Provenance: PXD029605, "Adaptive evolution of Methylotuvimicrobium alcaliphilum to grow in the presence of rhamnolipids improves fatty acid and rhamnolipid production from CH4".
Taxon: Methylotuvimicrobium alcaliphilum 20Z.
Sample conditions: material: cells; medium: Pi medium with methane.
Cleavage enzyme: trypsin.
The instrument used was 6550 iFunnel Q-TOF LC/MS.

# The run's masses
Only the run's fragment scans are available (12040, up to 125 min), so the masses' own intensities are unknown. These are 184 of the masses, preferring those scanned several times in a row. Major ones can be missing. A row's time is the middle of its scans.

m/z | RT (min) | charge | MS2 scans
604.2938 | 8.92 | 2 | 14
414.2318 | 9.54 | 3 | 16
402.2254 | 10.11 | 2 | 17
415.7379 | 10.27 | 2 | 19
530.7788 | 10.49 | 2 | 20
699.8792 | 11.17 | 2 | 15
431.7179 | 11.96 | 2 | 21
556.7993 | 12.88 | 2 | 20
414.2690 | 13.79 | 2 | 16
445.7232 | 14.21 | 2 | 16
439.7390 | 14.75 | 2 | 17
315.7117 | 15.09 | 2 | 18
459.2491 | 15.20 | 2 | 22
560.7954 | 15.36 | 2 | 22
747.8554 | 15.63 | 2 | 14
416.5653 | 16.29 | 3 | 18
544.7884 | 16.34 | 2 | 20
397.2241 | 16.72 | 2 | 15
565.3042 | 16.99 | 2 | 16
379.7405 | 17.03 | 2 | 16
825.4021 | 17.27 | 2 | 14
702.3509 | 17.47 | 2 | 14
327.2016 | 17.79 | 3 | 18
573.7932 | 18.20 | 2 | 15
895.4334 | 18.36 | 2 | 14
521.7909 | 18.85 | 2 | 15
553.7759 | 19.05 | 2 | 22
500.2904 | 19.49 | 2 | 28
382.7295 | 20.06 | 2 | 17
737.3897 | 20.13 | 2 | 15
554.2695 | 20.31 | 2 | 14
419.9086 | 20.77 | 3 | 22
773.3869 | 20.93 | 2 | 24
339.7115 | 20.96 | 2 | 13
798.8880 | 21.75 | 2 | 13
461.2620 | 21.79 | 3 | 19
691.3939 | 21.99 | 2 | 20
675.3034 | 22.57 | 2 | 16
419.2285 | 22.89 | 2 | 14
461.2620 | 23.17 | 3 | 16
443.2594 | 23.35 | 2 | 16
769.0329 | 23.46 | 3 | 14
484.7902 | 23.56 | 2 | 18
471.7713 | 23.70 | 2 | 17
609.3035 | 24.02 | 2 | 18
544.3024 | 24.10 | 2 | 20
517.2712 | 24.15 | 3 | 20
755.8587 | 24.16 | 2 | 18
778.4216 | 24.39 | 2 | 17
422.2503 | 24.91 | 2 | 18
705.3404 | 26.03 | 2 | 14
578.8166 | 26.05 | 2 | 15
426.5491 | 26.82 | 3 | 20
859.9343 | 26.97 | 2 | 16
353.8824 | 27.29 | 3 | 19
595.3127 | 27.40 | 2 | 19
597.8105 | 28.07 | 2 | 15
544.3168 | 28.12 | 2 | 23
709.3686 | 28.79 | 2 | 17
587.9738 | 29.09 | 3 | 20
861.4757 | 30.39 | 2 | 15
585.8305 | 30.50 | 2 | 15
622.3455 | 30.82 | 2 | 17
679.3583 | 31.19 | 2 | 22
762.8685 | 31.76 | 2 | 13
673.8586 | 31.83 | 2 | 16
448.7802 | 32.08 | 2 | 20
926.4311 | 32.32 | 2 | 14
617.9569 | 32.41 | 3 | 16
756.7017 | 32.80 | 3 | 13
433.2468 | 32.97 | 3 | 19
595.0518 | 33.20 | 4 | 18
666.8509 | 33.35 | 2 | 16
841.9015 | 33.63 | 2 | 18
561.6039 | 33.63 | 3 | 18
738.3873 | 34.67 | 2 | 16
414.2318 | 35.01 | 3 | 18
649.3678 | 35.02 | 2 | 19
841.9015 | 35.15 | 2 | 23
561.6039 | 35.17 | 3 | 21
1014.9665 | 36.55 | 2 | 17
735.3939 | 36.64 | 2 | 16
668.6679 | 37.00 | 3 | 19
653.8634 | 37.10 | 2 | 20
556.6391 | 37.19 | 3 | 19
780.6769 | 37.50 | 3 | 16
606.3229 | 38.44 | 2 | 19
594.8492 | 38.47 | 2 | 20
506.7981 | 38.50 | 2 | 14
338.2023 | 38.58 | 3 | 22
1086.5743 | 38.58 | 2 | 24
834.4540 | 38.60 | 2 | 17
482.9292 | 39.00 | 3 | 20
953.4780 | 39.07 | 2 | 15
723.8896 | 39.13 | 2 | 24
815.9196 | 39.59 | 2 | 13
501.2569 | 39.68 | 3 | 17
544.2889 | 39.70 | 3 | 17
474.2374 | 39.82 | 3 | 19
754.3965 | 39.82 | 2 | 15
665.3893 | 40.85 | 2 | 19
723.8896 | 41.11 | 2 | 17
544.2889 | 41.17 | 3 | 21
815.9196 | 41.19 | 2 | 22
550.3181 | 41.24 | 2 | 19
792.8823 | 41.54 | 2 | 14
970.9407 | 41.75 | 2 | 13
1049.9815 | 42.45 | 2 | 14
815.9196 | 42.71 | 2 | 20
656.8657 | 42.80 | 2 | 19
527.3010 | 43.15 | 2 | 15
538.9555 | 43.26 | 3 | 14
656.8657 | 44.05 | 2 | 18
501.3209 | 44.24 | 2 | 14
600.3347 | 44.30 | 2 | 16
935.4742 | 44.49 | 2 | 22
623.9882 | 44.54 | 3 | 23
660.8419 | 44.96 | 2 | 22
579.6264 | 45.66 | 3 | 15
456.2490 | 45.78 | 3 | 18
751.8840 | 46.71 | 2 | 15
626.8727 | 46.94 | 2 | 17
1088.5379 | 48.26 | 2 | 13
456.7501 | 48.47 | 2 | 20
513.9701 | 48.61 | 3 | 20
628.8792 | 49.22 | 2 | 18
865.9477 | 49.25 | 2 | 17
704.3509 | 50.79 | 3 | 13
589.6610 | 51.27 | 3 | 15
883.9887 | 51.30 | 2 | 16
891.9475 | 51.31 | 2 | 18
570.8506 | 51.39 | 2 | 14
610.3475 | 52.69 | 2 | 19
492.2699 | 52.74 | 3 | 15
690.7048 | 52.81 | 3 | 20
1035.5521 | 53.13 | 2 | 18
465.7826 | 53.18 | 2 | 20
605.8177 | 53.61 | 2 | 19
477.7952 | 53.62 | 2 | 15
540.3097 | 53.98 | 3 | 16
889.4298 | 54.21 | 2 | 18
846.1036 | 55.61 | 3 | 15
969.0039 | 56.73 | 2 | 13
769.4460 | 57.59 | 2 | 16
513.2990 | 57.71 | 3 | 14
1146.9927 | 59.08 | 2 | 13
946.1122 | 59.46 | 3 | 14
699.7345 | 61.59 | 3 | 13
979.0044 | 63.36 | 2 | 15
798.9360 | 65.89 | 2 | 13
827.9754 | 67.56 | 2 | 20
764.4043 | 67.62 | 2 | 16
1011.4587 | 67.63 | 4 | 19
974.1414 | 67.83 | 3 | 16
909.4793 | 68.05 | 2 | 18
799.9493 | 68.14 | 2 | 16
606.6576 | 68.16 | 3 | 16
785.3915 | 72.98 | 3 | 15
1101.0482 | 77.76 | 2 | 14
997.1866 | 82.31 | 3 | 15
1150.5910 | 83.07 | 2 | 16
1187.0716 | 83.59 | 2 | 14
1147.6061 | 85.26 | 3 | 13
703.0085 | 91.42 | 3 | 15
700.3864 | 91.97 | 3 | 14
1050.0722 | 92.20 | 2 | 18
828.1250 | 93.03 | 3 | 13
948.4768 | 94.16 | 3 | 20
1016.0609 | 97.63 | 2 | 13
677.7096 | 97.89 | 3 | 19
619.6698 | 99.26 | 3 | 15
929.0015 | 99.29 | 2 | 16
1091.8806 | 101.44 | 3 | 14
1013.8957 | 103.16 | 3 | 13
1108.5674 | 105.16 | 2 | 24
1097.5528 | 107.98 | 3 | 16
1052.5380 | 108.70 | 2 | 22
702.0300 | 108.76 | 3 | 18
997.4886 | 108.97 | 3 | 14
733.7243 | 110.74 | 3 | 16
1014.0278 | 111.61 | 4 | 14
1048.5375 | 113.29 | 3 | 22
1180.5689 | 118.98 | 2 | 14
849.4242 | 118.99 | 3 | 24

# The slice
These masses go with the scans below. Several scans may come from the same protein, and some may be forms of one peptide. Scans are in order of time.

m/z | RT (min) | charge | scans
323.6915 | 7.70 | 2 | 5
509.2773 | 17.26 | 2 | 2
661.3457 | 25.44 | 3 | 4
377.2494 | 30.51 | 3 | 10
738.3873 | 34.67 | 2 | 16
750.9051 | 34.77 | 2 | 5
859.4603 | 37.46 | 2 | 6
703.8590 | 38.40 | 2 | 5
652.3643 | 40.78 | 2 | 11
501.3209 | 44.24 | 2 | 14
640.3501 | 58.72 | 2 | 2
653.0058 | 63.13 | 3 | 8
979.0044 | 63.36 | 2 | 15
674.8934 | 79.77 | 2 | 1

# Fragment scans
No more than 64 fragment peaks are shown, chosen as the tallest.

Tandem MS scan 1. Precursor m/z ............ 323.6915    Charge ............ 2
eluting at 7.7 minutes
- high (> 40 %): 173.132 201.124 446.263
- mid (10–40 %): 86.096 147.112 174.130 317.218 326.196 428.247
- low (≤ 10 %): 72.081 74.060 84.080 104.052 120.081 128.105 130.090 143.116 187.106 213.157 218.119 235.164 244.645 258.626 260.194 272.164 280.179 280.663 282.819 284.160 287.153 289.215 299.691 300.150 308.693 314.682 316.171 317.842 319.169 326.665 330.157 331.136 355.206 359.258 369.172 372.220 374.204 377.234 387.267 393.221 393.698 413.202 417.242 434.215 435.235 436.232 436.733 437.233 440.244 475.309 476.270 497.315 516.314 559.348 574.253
Fragment assignments: nothing assigned
Proposed sequence: not identified

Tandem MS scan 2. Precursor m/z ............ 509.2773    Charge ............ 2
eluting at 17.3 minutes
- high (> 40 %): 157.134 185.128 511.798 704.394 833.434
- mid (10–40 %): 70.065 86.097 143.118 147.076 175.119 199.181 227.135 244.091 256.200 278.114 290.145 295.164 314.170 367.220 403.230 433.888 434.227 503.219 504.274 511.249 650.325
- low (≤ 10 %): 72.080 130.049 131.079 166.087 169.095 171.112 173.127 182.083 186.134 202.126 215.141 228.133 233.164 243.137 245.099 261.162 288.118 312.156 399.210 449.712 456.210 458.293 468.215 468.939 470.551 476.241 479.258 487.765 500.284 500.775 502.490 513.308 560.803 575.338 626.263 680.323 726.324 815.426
Fragment assignments: 175.119 -> y1 | 290.145 -> y2 | 403.230 -> y3 | 504.274 -> y4 | 704.394 -> y6 | 833.434 -> y7 | 185.128 -> b2 | 314.170 -> b3 | 815.426 -> y7-18 | 157.134 -> a2 | 500.284 -> precursor-18^2 | 500.775 -> precursor-17^2 | 215.141 -> int. LT | 86.097 -> imm L/I
Proposed sequence: AIESLTLDR, 90%

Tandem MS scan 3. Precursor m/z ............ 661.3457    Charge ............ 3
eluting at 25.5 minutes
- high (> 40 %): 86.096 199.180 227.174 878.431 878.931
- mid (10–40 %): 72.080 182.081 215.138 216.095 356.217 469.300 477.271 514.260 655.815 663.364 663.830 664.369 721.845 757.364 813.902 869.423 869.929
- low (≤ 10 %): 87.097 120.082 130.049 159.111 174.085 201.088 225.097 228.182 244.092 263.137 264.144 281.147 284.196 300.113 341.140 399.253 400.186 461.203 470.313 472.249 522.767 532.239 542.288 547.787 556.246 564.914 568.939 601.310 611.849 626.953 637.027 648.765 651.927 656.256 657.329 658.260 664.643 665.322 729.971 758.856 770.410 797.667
Fragment assignments: 657.329 -> y7 | 770.410 -> y8 | 721.845 -> y15^2 | 757.364 -> y16^2 | 813.902 -> y17^2 | 878.431 -> y18^2 | 227.174 -> b2 | 356.217 -> b3 | 469.300 -> b4 | 655.815 -> y14-18^2 | 869.423 -> y18-18^2 | 199.180 -> a2 | 201.088 -> int. AE | 216.095 -> int. NE-28 | 225.097 -> int. SH | 244.092 -> int. NE | 86.096 -> imm L/I | 869.929 -> y18-18^2+i | 878.931 -> y18^2+i
Proposed sequence: LIEIANETGAEAISHGATGK, 90%

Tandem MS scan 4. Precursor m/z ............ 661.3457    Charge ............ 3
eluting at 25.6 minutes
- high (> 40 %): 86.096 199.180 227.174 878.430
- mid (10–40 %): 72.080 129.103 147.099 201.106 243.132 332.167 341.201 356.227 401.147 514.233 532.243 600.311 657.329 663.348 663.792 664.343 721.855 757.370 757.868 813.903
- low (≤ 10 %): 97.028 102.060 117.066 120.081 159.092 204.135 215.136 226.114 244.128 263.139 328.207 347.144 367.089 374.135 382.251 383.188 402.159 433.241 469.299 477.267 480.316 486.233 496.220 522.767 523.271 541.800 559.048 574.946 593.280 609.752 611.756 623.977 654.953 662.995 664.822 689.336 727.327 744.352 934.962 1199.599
The same precursor as scan 3 and at about the same time. Shared peaks include scan 3's b2, b4, y7, y15^2, y16^2, y17^2 and y18^2.
Fragment assignments: 204.135 -> y2 | 433.241 -> y5 | 657.329 -> y7 | 1199.599 -> y13 | 600.311 -> y13^2 | 664.822 -> y14^2 | 721.855 -> y15^2 | 757.370 -> y16^2 | 813.903 -> y17^2 | 878.430 -> y18^2 | 934.962 -> y19^2 | 227.174 -> b2 | 469.299 -> b4 | 129.103 -> y1-18 | 199.180 -> a2 | 215.136 -> int. IE-28 | 243.132 -> int. IE | 402.159 -> int. NETG | 86.096 -> imm L/I
Proposed sequence: LIEIANETGAEAISHGATGK, 90%

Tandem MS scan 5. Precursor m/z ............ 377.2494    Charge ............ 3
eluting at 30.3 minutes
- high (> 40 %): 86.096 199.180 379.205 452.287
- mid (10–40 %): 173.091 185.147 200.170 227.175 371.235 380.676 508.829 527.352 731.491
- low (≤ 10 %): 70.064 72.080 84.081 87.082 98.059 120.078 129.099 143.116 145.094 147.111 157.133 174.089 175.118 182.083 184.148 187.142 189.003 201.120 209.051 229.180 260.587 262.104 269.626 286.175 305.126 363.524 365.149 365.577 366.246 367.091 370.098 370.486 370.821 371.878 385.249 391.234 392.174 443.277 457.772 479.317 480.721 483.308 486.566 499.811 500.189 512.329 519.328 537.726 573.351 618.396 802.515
Fragment assignments: 147.111 -> y1 | 391.234 -> y3 | 519.328 -> y4 | 618.396 -> y5 | 366.246 -> y6^2 | 802.515 -> y7 | 452.287 -> y8^2 | 508.829 -> y9^2 | 227.175 -> b2 | 443.277 -> y8-18^2 | 483.308 -> b9-18^2 | 199.180 -> a2 | 173.091 -> int. TA | 286.175 -> int. ITA | 70.064 -> imm P | 72.080 -> imm V | 84.081 -> imm K-17 | 86.096 -> imm L/I | 120.078 -> imm F
Proposed sequence: LITAIVKPFK, 99%

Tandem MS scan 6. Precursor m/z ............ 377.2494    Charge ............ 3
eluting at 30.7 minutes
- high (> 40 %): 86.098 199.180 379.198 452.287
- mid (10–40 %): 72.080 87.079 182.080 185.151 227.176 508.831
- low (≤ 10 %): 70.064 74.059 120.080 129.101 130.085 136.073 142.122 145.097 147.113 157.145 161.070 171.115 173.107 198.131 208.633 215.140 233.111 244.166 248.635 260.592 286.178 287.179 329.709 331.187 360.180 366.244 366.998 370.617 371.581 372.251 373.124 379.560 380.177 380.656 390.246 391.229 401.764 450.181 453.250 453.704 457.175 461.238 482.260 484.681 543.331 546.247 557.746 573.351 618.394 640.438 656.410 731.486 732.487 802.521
The same precursor as scan 5 and at about the same time. The peaks in common include that scan's b2, y1, y3, y5, y6^2, y7, y8^2 and y9^2.
Fragment assignments: 147.113 -> y1 | 74.059 -> y1^2 | 391.229 -> y3 | 618.394 -> y5 | 731.486 -> y6 | 366.244 -> y6^2 | 802.521 -> y7 | 401.764 -> y7^2 | 452.287 -> y8^2 | 508.831 -> y9^2 | 227.176 -> b2 | 129.101 -> y1-18 | 130.085 -> y1-17 | 199.180 -> a2 | 371.581 -> precursor-17^3 | 215.140 -> int. IT | 286.178 -> int. ITA | 70.064 -> imm P | 72.080 -> imm V | 86.098 -> imm L/I | 120.080 -> imm F
Proposed sequence: LITAIVKPFK, 99%

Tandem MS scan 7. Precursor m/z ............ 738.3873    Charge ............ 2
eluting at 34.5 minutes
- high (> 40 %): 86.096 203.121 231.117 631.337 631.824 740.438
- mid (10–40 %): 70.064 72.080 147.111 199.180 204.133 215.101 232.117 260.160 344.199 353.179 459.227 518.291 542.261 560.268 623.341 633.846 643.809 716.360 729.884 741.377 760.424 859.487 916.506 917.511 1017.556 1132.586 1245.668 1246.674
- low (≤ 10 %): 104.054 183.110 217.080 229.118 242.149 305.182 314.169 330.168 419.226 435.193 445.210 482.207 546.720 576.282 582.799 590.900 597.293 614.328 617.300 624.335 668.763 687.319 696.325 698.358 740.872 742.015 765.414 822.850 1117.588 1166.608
Fragment assignments: 147.111 -> y1 | 204.133 -> y2 | 305.182 -> y3 | 419.226 -> y4 | 518.291 -> y5 | 760.424 -> y7 | 859.487 -> y8 | 916.506 -> y9 | 1017.556 -> y10 | 1132.586 -> y11 | 1245.668 -> y12 | 623.341 -> y12^2 | 231.117 -> b2 | 344.199 -> b3 | 459.227 -> b4 | 560.268 -> b5 | 617.300 -> b6 | 716.360 -> b7 | 614.328 -> y12-18^2 | 542.261 -> b5-18 | 698.358 -> b7-18 | 203.121 -> a2 | 729.884 -> precursor-17^2 | 217.080 -> int. DT | 229.118 -> int. ID | 330.168 -> int. IDT | 72.080 -> imm V | 86.096 -> imm L/I | 104.054 -> imm M | 1246.674 -> y12+i
Proposed sequence: MVIDTGVELVNTGK, 99%

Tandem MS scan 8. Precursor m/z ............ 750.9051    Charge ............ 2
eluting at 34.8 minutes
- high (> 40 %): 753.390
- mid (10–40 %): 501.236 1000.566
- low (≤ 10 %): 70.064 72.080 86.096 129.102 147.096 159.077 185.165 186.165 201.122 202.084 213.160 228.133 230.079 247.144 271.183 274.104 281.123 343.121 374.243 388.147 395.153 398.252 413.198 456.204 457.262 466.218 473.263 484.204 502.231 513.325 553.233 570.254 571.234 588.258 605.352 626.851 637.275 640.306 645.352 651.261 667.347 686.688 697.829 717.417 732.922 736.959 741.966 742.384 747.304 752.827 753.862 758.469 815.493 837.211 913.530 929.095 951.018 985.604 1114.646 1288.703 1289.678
Fragment assignments: nothing assigned
Proposed sequence: no confident match

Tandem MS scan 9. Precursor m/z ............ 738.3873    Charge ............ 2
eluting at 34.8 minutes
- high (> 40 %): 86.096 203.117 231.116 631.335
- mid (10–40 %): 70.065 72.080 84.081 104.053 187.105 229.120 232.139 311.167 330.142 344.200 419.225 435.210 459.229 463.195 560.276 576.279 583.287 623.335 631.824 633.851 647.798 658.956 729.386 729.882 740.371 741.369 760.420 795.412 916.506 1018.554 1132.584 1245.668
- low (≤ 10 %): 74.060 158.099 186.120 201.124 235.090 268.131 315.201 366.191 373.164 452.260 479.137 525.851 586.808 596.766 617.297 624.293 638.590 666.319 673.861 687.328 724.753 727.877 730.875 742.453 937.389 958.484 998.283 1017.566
Same precursor as scan 7 and at about the same time. Recurring here: scan 7's b6, y4, y7, y9, y10, y11, y12 and y12^2.
Fragment assignments: 419.225 -> y4 | 760.420 -> y7 | 916.506 -> y9 | 1017.566 -> y10 | 1132.584 -> y11 | 1245.668 -> y12 | 623.335 -> y12^2 | 231.116 -> b2 | 344.200 -> b3 | 459.229 -> b4 | 560.276 -> b5 | 617.297 -> b6 | 958.484 -> b9 | 729.386 -> precursor-18^2 | 729.882 -> precursor-17^2 | 72.080 -> imm V | 74.060 -> imm T | 84.081 -> imm K-17 | 86.096 -> imm L/I | 104.053 -> imm M
Proposed sequence: MVIDTGVELVNTGK, 99%

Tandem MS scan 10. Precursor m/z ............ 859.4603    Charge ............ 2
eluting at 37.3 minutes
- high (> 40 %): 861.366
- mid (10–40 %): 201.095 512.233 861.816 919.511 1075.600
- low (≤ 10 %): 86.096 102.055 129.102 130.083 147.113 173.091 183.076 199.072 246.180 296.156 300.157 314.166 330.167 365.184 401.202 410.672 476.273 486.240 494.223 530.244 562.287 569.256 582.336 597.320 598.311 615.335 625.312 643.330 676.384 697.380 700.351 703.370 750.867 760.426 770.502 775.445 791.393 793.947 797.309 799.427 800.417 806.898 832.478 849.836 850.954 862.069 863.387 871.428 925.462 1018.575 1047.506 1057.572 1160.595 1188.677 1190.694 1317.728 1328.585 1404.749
Fragment assignments: 147.113 -> y1 | 246.180 -> y2 | 476.273 -> y4 | 676.384 -> y6 | 775.445 -> y7 | 832.478 -> y8 | 919.511 -> y9 | 1018.575 -> y10 | 1075.600 -> y11 | 1188.677 -> y12 | 1317.728 -> y13 | 1404.749 -> y14 | 314.166 -> b3 | 401.202 -> b4 | 530.244 -> b5 | 643.330 -> b6 | 700.351 -> b7 | 799.427 -> b8 | 129.102 -> y1-18 | 1057.572 -> y11-18 | 183.076 -> b2-18 | 296.156 -> b3-18 | 512.233 -> b5-18 | 625.312 -> b6-18 | 925.462 -> b10-18 | 102.055 -> a1 | 173.091 -> a2 | 615.335 -> a6 | 850.954 -> precursor-17^2 | 300.157 -> int. EIG | 330.167 -> int. LSE | 86.096 -> imm L/I
Proposed sequence: EALSEIGVSGVTVTEVK, 99%

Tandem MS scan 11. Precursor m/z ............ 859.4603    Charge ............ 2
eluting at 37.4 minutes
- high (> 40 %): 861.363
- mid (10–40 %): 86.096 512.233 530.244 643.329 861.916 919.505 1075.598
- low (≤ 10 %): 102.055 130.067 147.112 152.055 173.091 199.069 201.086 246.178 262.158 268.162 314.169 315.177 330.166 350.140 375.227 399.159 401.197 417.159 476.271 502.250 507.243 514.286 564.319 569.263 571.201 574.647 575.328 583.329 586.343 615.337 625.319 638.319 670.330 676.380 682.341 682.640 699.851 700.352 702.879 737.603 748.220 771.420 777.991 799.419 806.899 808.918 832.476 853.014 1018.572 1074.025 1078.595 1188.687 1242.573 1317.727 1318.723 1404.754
The same precursor as scan 10 and at about the same time. The peaks in common include scan 10's y6, y8, y9, y10, y11, y12, y13 and y14.
Fragment assignments: 147.112 -> y1 | 246.178 -> y2 | 375.227 -> y3 | 476.271 -> y4 | 676.380 -> y6 | 832.476 -> y8 | 919.505 -> y9 | 1018.572 -> y10 | 1075.598 -> y11 | 1188.687 -> y12 | 1317.727 -> y13 | 1404.754 -> y14 | 702.879 -> y14^2 | 201.086 -> b2 | 314.169 -> b3 | 401.197 -> b4 | 530.244 -> b5 | 643.329 -> b6 | 700.352 -> b7 | 799.419 -> b8 | 512.233 -> b5-18 | 625.319 -> b6-18 | 682.341 -> b7-18 | 102.055 -> a1 | 173.091 -> a2 | 502.250 -> a5 | 615.337 -> a6 | 771.420 -> a8 | 330.166 -> int. LSE | 86.096 -> imm L/I | 1318.723 -> y13+i
Proposed sequence: EALSEIGVSGVTVTEVK, 99%

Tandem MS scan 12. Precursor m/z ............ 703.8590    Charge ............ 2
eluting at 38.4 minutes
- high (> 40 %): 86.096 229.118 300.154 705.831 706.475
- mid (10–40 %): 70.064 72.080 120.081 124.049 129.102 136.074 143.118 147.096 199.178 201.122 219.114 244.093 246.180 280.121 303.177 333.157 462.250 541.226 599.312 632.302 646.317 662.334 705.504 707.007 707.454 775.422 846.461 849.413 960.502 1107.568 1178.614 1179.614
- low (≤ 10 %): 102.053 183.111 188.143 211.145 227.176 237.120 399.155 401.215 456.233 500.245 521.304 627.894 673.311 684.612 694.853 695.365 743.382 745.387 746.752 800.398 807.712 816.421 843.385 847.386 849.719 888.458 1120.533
Fragment assignments: 246.180 -> y2 | 462.250 -> y4 | 662.334 -> y6 | 775.422 -> y7 | 846.461 -> y8 | 960.502 -> y9 | 1107.568 -> y10 | 1178.614 -> y11 | 229.118 -> b2 | 300.154 -> b3 | 632.302 -> b6 | 745.387 -> b7 | 816.421 -> b8 | 201.122 -> a2 | 694.853 -> precursor-18^2 | 333.157 -> int. AFN | 72.080 -> imm V | 86.096 -> imm L/I | 120.081 -> imm F | 1179.614 -> y11+i
Proposed sequence: IDAFNALAESEKV, 99%

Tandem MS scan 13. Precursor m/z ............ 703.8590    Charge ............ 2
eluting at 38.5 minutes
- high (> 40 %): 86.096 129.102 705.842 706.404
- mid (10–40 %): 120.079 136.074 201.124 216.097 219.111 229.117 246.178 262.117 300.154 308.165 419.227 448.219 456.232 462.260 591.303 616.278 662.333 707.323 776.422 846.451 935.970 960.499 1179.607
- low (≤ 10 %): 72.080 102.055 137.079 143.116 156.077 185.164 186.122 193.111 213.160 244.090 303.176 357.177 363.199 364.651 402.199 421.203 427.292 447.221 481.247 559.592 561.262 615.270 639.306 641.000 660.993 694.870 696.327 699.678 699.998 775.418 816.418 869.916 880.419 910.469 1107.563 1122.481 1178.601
Same precursor as scan 12 and at about the same time. Shared peaks include that scan's y2, y4, y6, y7, y8, y9, y10 and y11.
Fragment assignments: 246.178 -> y2 | 462.260 -> y4 | 591.303 -> y5 | 662.333 -> y6 | 775.418 -> y7 | 846.451 -> y8 | 960.499 -> y9 | 1107.563 -> y10 | 1178.601 -> y11 | 229.117 -> b2 | 300.154 -> b3 | 447.221 -> b4 | 561.262 -> b5 | 816.418 -> b8 | 615.270 -> b6-17 | 201.124 -> a2 | 419.227 -> a4 | 72.080 -> imm V | 86.096 -> imm L/I | 102.055 -> imm E | 120.079 -> imm F
Proposed sequence: IDAFNALAESEKV, 99%

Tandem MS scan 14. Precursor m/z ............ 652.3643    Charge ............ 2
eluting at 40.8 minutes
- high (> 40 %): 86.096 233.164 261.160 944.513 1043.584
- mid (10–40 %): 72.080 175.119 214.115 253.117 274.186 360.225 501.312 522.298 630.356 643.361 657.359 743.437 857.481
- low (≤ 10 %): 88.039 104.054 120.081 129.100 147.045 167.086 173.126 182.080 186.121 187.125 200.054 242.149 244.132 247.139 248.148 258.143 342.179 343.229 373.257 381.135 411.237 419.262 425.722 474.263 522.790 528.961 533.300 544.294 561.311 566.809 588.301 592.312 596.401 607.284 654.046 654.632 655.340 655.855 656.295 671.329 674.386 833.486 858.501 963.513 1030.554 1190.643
Fragment assignments: 175.119 -> y1 | 274.186 -> y2 | 373.257 -> y3 | 501.312 -> y4 | 630.356 -> y5 | 743.437 -> y6 | 857.481 -> y7 | 944.513 -> y8 | 1043.584 -> y9 | 522.298 -> y9^2 | 1190.643 -> y10 | 261.160 -> b2 | 360.225 -> b3 | 561.311 -> b5 | 674.386 -> b6 | 1030.554 -> b9 | 657.359 -> b6-17 | 233.164 -> a2 | 643.361 -> precursor-18^2 | 72.080 -> imm V | 86.096 -> imm L/I | 120.081 -> imm F
Proposed sequence: IFVSNLEQVVR, 90%

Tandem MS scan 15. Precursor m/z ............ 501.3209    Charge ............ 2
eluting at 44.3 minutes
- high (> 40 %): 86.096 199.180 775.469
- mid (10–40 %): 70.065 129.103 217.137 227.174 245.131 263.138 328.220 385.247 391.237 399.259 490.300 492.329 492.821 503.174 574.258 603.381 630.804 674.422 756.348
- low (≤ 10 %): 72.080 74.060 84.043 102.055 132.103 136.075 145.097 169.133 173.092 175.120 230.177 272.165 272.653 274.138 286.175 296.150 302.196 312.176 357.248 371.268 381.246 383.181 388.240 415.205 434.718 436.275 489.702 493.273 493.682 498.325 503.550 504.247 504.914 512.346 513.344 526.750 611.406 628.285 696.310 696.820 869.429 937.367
Relative to scan 5, the neutral mass is about 128.10 Da lighter. Shared peaks include scan 5's b2. Shifted by that mass, divided by the ion's charge: scan 5's y3 to 263.138 (y2 here), y4 to 391.237 (y3 here), y5 to 490.300 (y4 here), y6^2 to 302.196 (y5^2 here), y7 to 674.422 (y6 here).
Fragment assignments: 263.138 -> y2 | 391.237 -> y3 | 490.300 -> y4 | 603.381 -> y5 | 302.196 -> y5^2 | 674.422 -> y6 | 775.469 -> y7 | 388.240 -> y7^2 | 227.174 -> b2 | 328.220 -> b3 | 399.259 -> b4 | 512.346 -> b5 | 611.406 -> b6 | 436.275 -> y8-17^2 | 381.246 -> b4-18 | 199.180 -> a2 | 145.097 -> int. TA-28 | 173.092 -> int. TA | 286.175 -> int. ITA | 70.065 -> imm P | 72.080 -> imm V | 74.060 -> imm T | 86.096 -> imm L/I
Proposed sequence: LITAIVKPF, 99%

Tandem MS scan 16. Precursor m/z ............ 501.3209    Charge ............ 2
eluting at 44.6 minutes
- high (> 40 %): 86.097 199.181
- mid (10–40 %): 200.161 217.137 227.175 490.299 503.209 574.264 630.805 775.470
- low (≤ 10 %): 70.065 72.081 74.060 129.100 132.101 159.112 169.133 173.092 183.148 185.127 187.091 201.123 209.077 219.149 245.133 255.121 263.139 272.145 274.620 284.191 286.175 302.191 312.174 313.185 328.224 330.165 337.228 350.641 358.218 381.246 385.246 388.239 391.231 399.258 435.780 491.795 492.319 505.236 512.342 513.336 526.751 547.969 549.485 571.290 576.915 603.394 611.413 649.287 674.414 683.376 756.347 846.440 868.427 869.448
Fragment assignments: nothing assigned
Proposed sequence: no reliable match

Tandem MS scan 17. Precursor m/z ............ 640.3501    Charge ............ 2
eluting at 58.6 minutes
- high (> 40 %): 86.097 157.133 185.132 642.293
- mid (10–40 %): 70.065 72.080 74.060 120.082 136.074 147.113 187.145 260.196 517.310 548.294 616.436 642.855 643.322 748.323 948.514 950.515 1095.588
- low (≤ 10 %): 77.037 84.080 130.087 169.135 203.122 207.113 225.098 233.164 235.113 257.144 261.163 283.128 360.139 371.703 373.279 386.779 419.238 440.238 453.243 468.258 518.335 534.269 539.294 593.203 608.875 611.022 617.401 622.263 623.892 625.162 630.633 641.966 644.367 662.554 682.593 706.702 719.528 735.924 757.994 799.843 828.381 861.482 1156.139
Fragment assignments: 147.113 -> y1 | 260.196 -> y2 | 373.279 -> y3 | 861.482 -> y8 | 948.514 -> y9 | 1095.588 -> y10 | 548.294 -> y10^2 | 130.087 -> y1-17 | 539.294 -> y10-18^2 | 157.133 -> a2 | 72.080 -> imm V | 84.080 -> imm K-17 | 86.097 -> imm L/I | 120.082 -> imm F
Proposed sequence: ALFSNMVGSLIK, 90%

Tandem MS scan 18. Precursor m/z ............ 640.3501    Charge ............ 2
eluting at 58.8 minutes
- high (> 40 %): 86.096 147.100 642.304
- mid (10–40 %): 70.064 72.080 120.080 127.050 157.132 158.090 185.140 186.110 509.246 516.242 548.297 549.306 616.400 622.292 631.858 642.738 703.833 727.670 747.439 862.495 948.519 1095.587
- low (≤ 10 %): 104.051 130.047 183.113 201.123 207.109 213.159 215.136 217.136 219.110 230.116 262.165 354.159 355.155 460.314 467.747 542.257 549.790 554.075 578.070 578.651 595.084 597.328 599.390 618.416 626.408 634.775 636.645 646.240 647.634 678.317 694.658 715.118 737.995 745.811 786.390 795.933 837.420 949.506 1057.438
Same precursor as scan 17 and at about the same time. The peaks in common include that scan's y9, y10 and y10^2.
Fragment assignments: 460.314 -> y4 | 616.400 -> y6 | 747.439 -> y7 | 948.519 -> y9 | 1095.587 -> y10 | 548.297 -> y10^2 | 516.242 -> b5-17 | 157.132 -> a2 | 72.080 -> imm V | 86.096 -> imm L/I | 104.051 -> imm M | 120.080 -> imm F
Proposed sequence: ALFSNMVGSLIK, 90%

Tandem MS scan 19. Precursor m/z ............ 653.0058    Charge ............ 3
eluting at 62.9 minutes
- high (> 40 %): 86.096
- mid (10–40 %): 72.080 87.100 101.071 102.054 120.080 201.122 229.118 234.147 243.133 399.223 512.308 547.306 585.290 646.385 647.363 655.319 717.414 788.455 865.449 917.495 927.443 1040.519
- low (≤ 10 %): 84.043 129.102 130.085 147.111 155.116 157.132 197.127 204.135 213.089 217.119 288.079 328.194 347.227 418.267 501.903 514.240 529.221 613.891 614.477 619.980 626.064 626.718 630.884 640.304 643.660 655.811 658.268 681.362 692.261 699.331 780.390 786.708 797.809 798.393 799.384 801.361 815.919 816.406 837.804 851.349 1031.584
Fragment assignments: 147.111 -> y1 | 234.147 -> y2 | 347.227 -> y3 | 418.267 -> y4 | 547.306 -> y5 | 646.385 -> y6 | 717.414 -> y7 | 788.455 -> y8 | 917.495 -> y9 | 229.118 -> b2 | 399.223 -> b4 | 512.308 -> b5 | 799.384 -> b8 | 927.443 -> b9 | 1040.519 -> b10 | 129.102 -> y1-18 | 130.085 -> y1-17 | 217.119 -> y2-17 | 201.122 -> a2 | 243.133 -> int. LE | 72.080 -> imm V | 84.043 -> imm E-18 | 86.096 -> imm L/I | 101.071 -> imm Q | 102.054 -> imm E | 87.100 -> imm L/I+i
Proposed sequence: VEVAIGDDQLEAAVEAISK, 99%

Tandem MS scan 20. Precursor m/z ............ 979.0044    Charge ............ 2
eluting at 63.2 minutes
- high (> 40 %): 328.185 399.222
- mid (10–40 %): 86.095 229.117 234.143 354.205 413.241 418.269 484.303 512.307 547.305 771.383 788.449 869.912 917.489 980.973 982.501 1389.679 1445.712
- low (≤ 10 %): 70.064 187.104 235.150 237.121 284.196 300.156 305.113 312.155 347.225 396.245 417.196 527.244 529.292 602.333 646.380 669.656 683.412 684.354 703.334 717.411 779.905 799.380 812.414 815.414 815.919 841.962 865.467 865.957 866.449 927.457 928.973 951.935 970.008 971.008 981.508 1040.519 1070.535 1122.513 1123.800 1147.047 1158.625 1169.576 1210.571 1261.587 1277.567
Same neutral mass as scan 19, in a different charge state and at about the same time. The peaks in common include scan 19's y2, y3, y4, y5, y6, y7, y8 and y9.
Fragment assignments: 234.143 -> y2 | 347.225 -> y3 | 418.269 -> y4 | 547.305 -> y5 | 646.380 -> y6 | 717.411 -> y7 | 788.449 -> y8 | 917.489 -> y9 | 1158.625 -> y11 | 1445.712 -> y14 | 779.905 -> y15^2 | 815.414 -> y16^2 | 229.117 -> b2 | 328.185 -> b3 | 399.222 -> b4 | 512.307 -> b5 | 684.354 -> b7 | 799.380 -> b8 | 1040.519 -> b10 | 1169.576 -> b11 | 529.292 -> y5-18 | 771.383 -> y15-17^2 | 970.008 -> precursor-18^2 | 284.196 -> int. VAI | 300.156 -> int. EVA | 413.241 -> int. EVAI | 86.095 -> imm L/I | 815.919 -> y16^2+i
Proposed sequence: VEVAIGDDQLEAAVEAISK, 99%

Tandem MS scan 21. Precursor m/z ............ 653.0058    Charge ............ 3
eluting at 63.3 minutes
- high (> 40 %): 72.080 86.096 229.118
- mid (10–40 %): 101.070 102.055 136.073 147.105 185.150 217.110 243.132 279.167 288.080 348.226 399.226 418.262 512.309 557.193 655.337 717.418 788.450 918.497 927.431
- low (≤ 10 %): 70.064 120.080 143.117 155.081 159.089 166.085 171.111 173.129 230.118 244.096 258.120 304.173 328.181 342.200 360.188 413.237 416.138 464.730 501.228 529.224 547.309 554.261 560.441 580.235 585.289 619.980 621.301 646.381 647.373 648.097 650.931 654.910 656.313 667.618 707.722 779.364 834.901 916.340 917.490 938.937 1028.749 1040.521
The same precursor as scan 19 and at about the same time. Recurring here: scan 19's b9, b10, y4, y5, y6, y7, y8 and y9.
Fragment assignments: 418.262 -> y4 | 547.309 -> y5 | 646.381 -> y6 | 717.418 -> y7 | 788.450 -> y8 | 917.490 -> y9 | 619.980 -> y18^3 | 229.118 -> b2 | 328.181 -> b3 | 399.226 -> b4 | 512.309 -> b5 | 927.431 -> b9 | 1040.521 -> b10 | 143.117 -> int. VA-28 | 171.111 -> int. VA | 243.132 -> int. LE | 288.080 -> int. GDD | 413.237 -> int. EVAI | 416.138 -> int. GDDQ | 72.080 -> imm V | 86.096 -> imm L/I | 101.070 -> imm Q | 102.055 -> imm E
Proposed sequence: VEVAIGDDQLEAAVEAISK, 99%

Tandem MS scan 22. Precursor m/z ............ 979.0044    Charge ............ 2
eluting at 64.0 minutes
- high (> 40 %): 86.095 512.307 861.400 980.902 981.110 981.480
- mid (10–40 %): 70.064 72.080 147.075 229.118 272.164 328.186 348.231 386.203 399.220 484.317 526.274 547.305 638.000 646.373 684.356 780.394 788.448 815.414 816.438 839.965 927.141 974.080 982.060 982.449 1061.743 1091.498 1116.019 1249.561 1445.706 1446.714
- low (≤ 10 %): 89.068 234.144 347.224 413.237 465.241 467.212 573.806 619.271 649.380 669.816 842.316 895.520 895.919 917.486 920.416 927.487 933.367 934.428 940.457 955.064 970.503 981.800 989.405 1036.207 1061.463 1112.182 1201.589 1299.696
The same precursor as scan 20. Shared peaks include that scan's y2, y3, y5, y6, y8, y9, y14 and y16^2.
Fragment assignments: 234.144 -> y2 | 347.224 -> y3 | 547.305 -> y5 | 646.373 -> y6 | 788.448 -> y8 | 917.486 -> y9 | 1445.706 -> y14 | 815.414 -> y16^2 | 229.118 -> b2 | 328.186 -> b3 | 399.220 -> b4 | 512.307 -> b5 | 684.356 -> b7 | 970.503 -> precursor-17^2 | 413.237 -> int. EVAI | 72.080 -> imm V | 86.095 -> imm L/I | 1446.714 -> y14+i
Proposed sequence: VEVAIGDDQLEAAVEAISK, 99%

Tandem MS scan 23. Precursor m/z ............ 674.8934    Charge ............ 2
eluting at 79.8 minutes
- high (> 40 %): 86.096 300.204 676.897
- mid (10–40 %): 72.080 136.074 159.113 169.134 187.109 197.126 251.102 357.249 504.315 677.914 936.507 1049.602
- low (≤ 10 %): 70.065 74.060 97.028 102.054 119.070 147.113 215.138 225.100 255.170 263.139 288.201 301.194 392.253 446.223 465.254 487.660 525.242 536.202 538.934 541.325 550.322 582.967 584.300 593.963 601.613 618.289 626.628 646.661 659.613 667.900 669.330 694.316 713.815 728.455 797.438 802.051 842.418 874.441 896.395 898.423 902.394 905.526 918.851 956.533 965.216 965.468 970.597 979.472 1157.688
Fragment assignments: 147.113 -> y1 | 357.249 -> y3 | 504.315 -> y4 | 936.507 -> y8 | 1049.602 -> y9 | 187.109 -> b2 | 159.113 -> a2 | 70.065 -> imm P | 72.080 -> imm V | 86.096 -> imm L/I
Proposed sequence: SVLLGDLFFPLK, 99%

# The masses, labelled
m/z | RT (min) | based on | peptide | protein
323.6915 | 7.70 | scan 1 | unlabelled | -
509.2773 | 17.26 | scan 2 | AIESLTLDR | argG
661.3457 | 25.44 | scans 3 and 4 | LIEIANETGAEAISHGATGK | argG
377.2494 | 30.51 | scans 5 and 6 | LITAIVKPFK | glnK
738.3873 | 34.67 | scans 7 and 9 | MVIDTGVELVNTGK | Uncharacterized protein (G4SXX2)
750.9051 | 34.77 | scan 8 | unlabelled | -
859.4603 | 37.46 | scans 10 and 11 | EALSEIGVSGVTVTEVK | glnK
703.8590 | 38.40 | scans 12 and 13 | IDAFNALAESEKV | Uncharacterized protein (G4SXX2)
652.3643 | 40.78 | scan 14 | IFVSNLEQVVR | glnK
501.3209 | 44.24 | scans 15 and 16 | LITAIVKPF | glnK
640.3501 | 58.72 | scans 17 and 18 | ALFSNMVGSLIK | rplQ
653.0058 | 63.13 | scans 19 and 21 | VEVAIGDDQLEAAVEAISK | glnK
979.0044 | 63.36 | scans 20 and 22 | VEVAIGDDQLEAAVEAISK | glnK
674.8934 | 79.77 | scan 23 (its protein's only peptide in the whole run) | SVLLGDLFFPLK | Potassium channel (G4T0N7) (rests on one peptide)

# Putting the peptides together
- Scans 2, 3 and 4: 2 peptides of Argininosuccinate synthase (argG, G4SY18). These scans cover residues 103-122 and 290-298 of its 403 residues.
- Scans 5, 6, 10, 11, 14, 15, 19, 20, 21 and 22: 5 peptides of Nitrogen regulatory protein P-II 2 (glnK, G4T2R9). These scans cover residues 3-12, 18-34, 61-79 and 91-101 of its 112 residues.
- Scans 7, 9, 12 and 13: 2 peptides of Uncharacterized protein (MEALZ_1478, G4SXX2). These scans cover residues 80-93 and 96-108 of its 108 residues.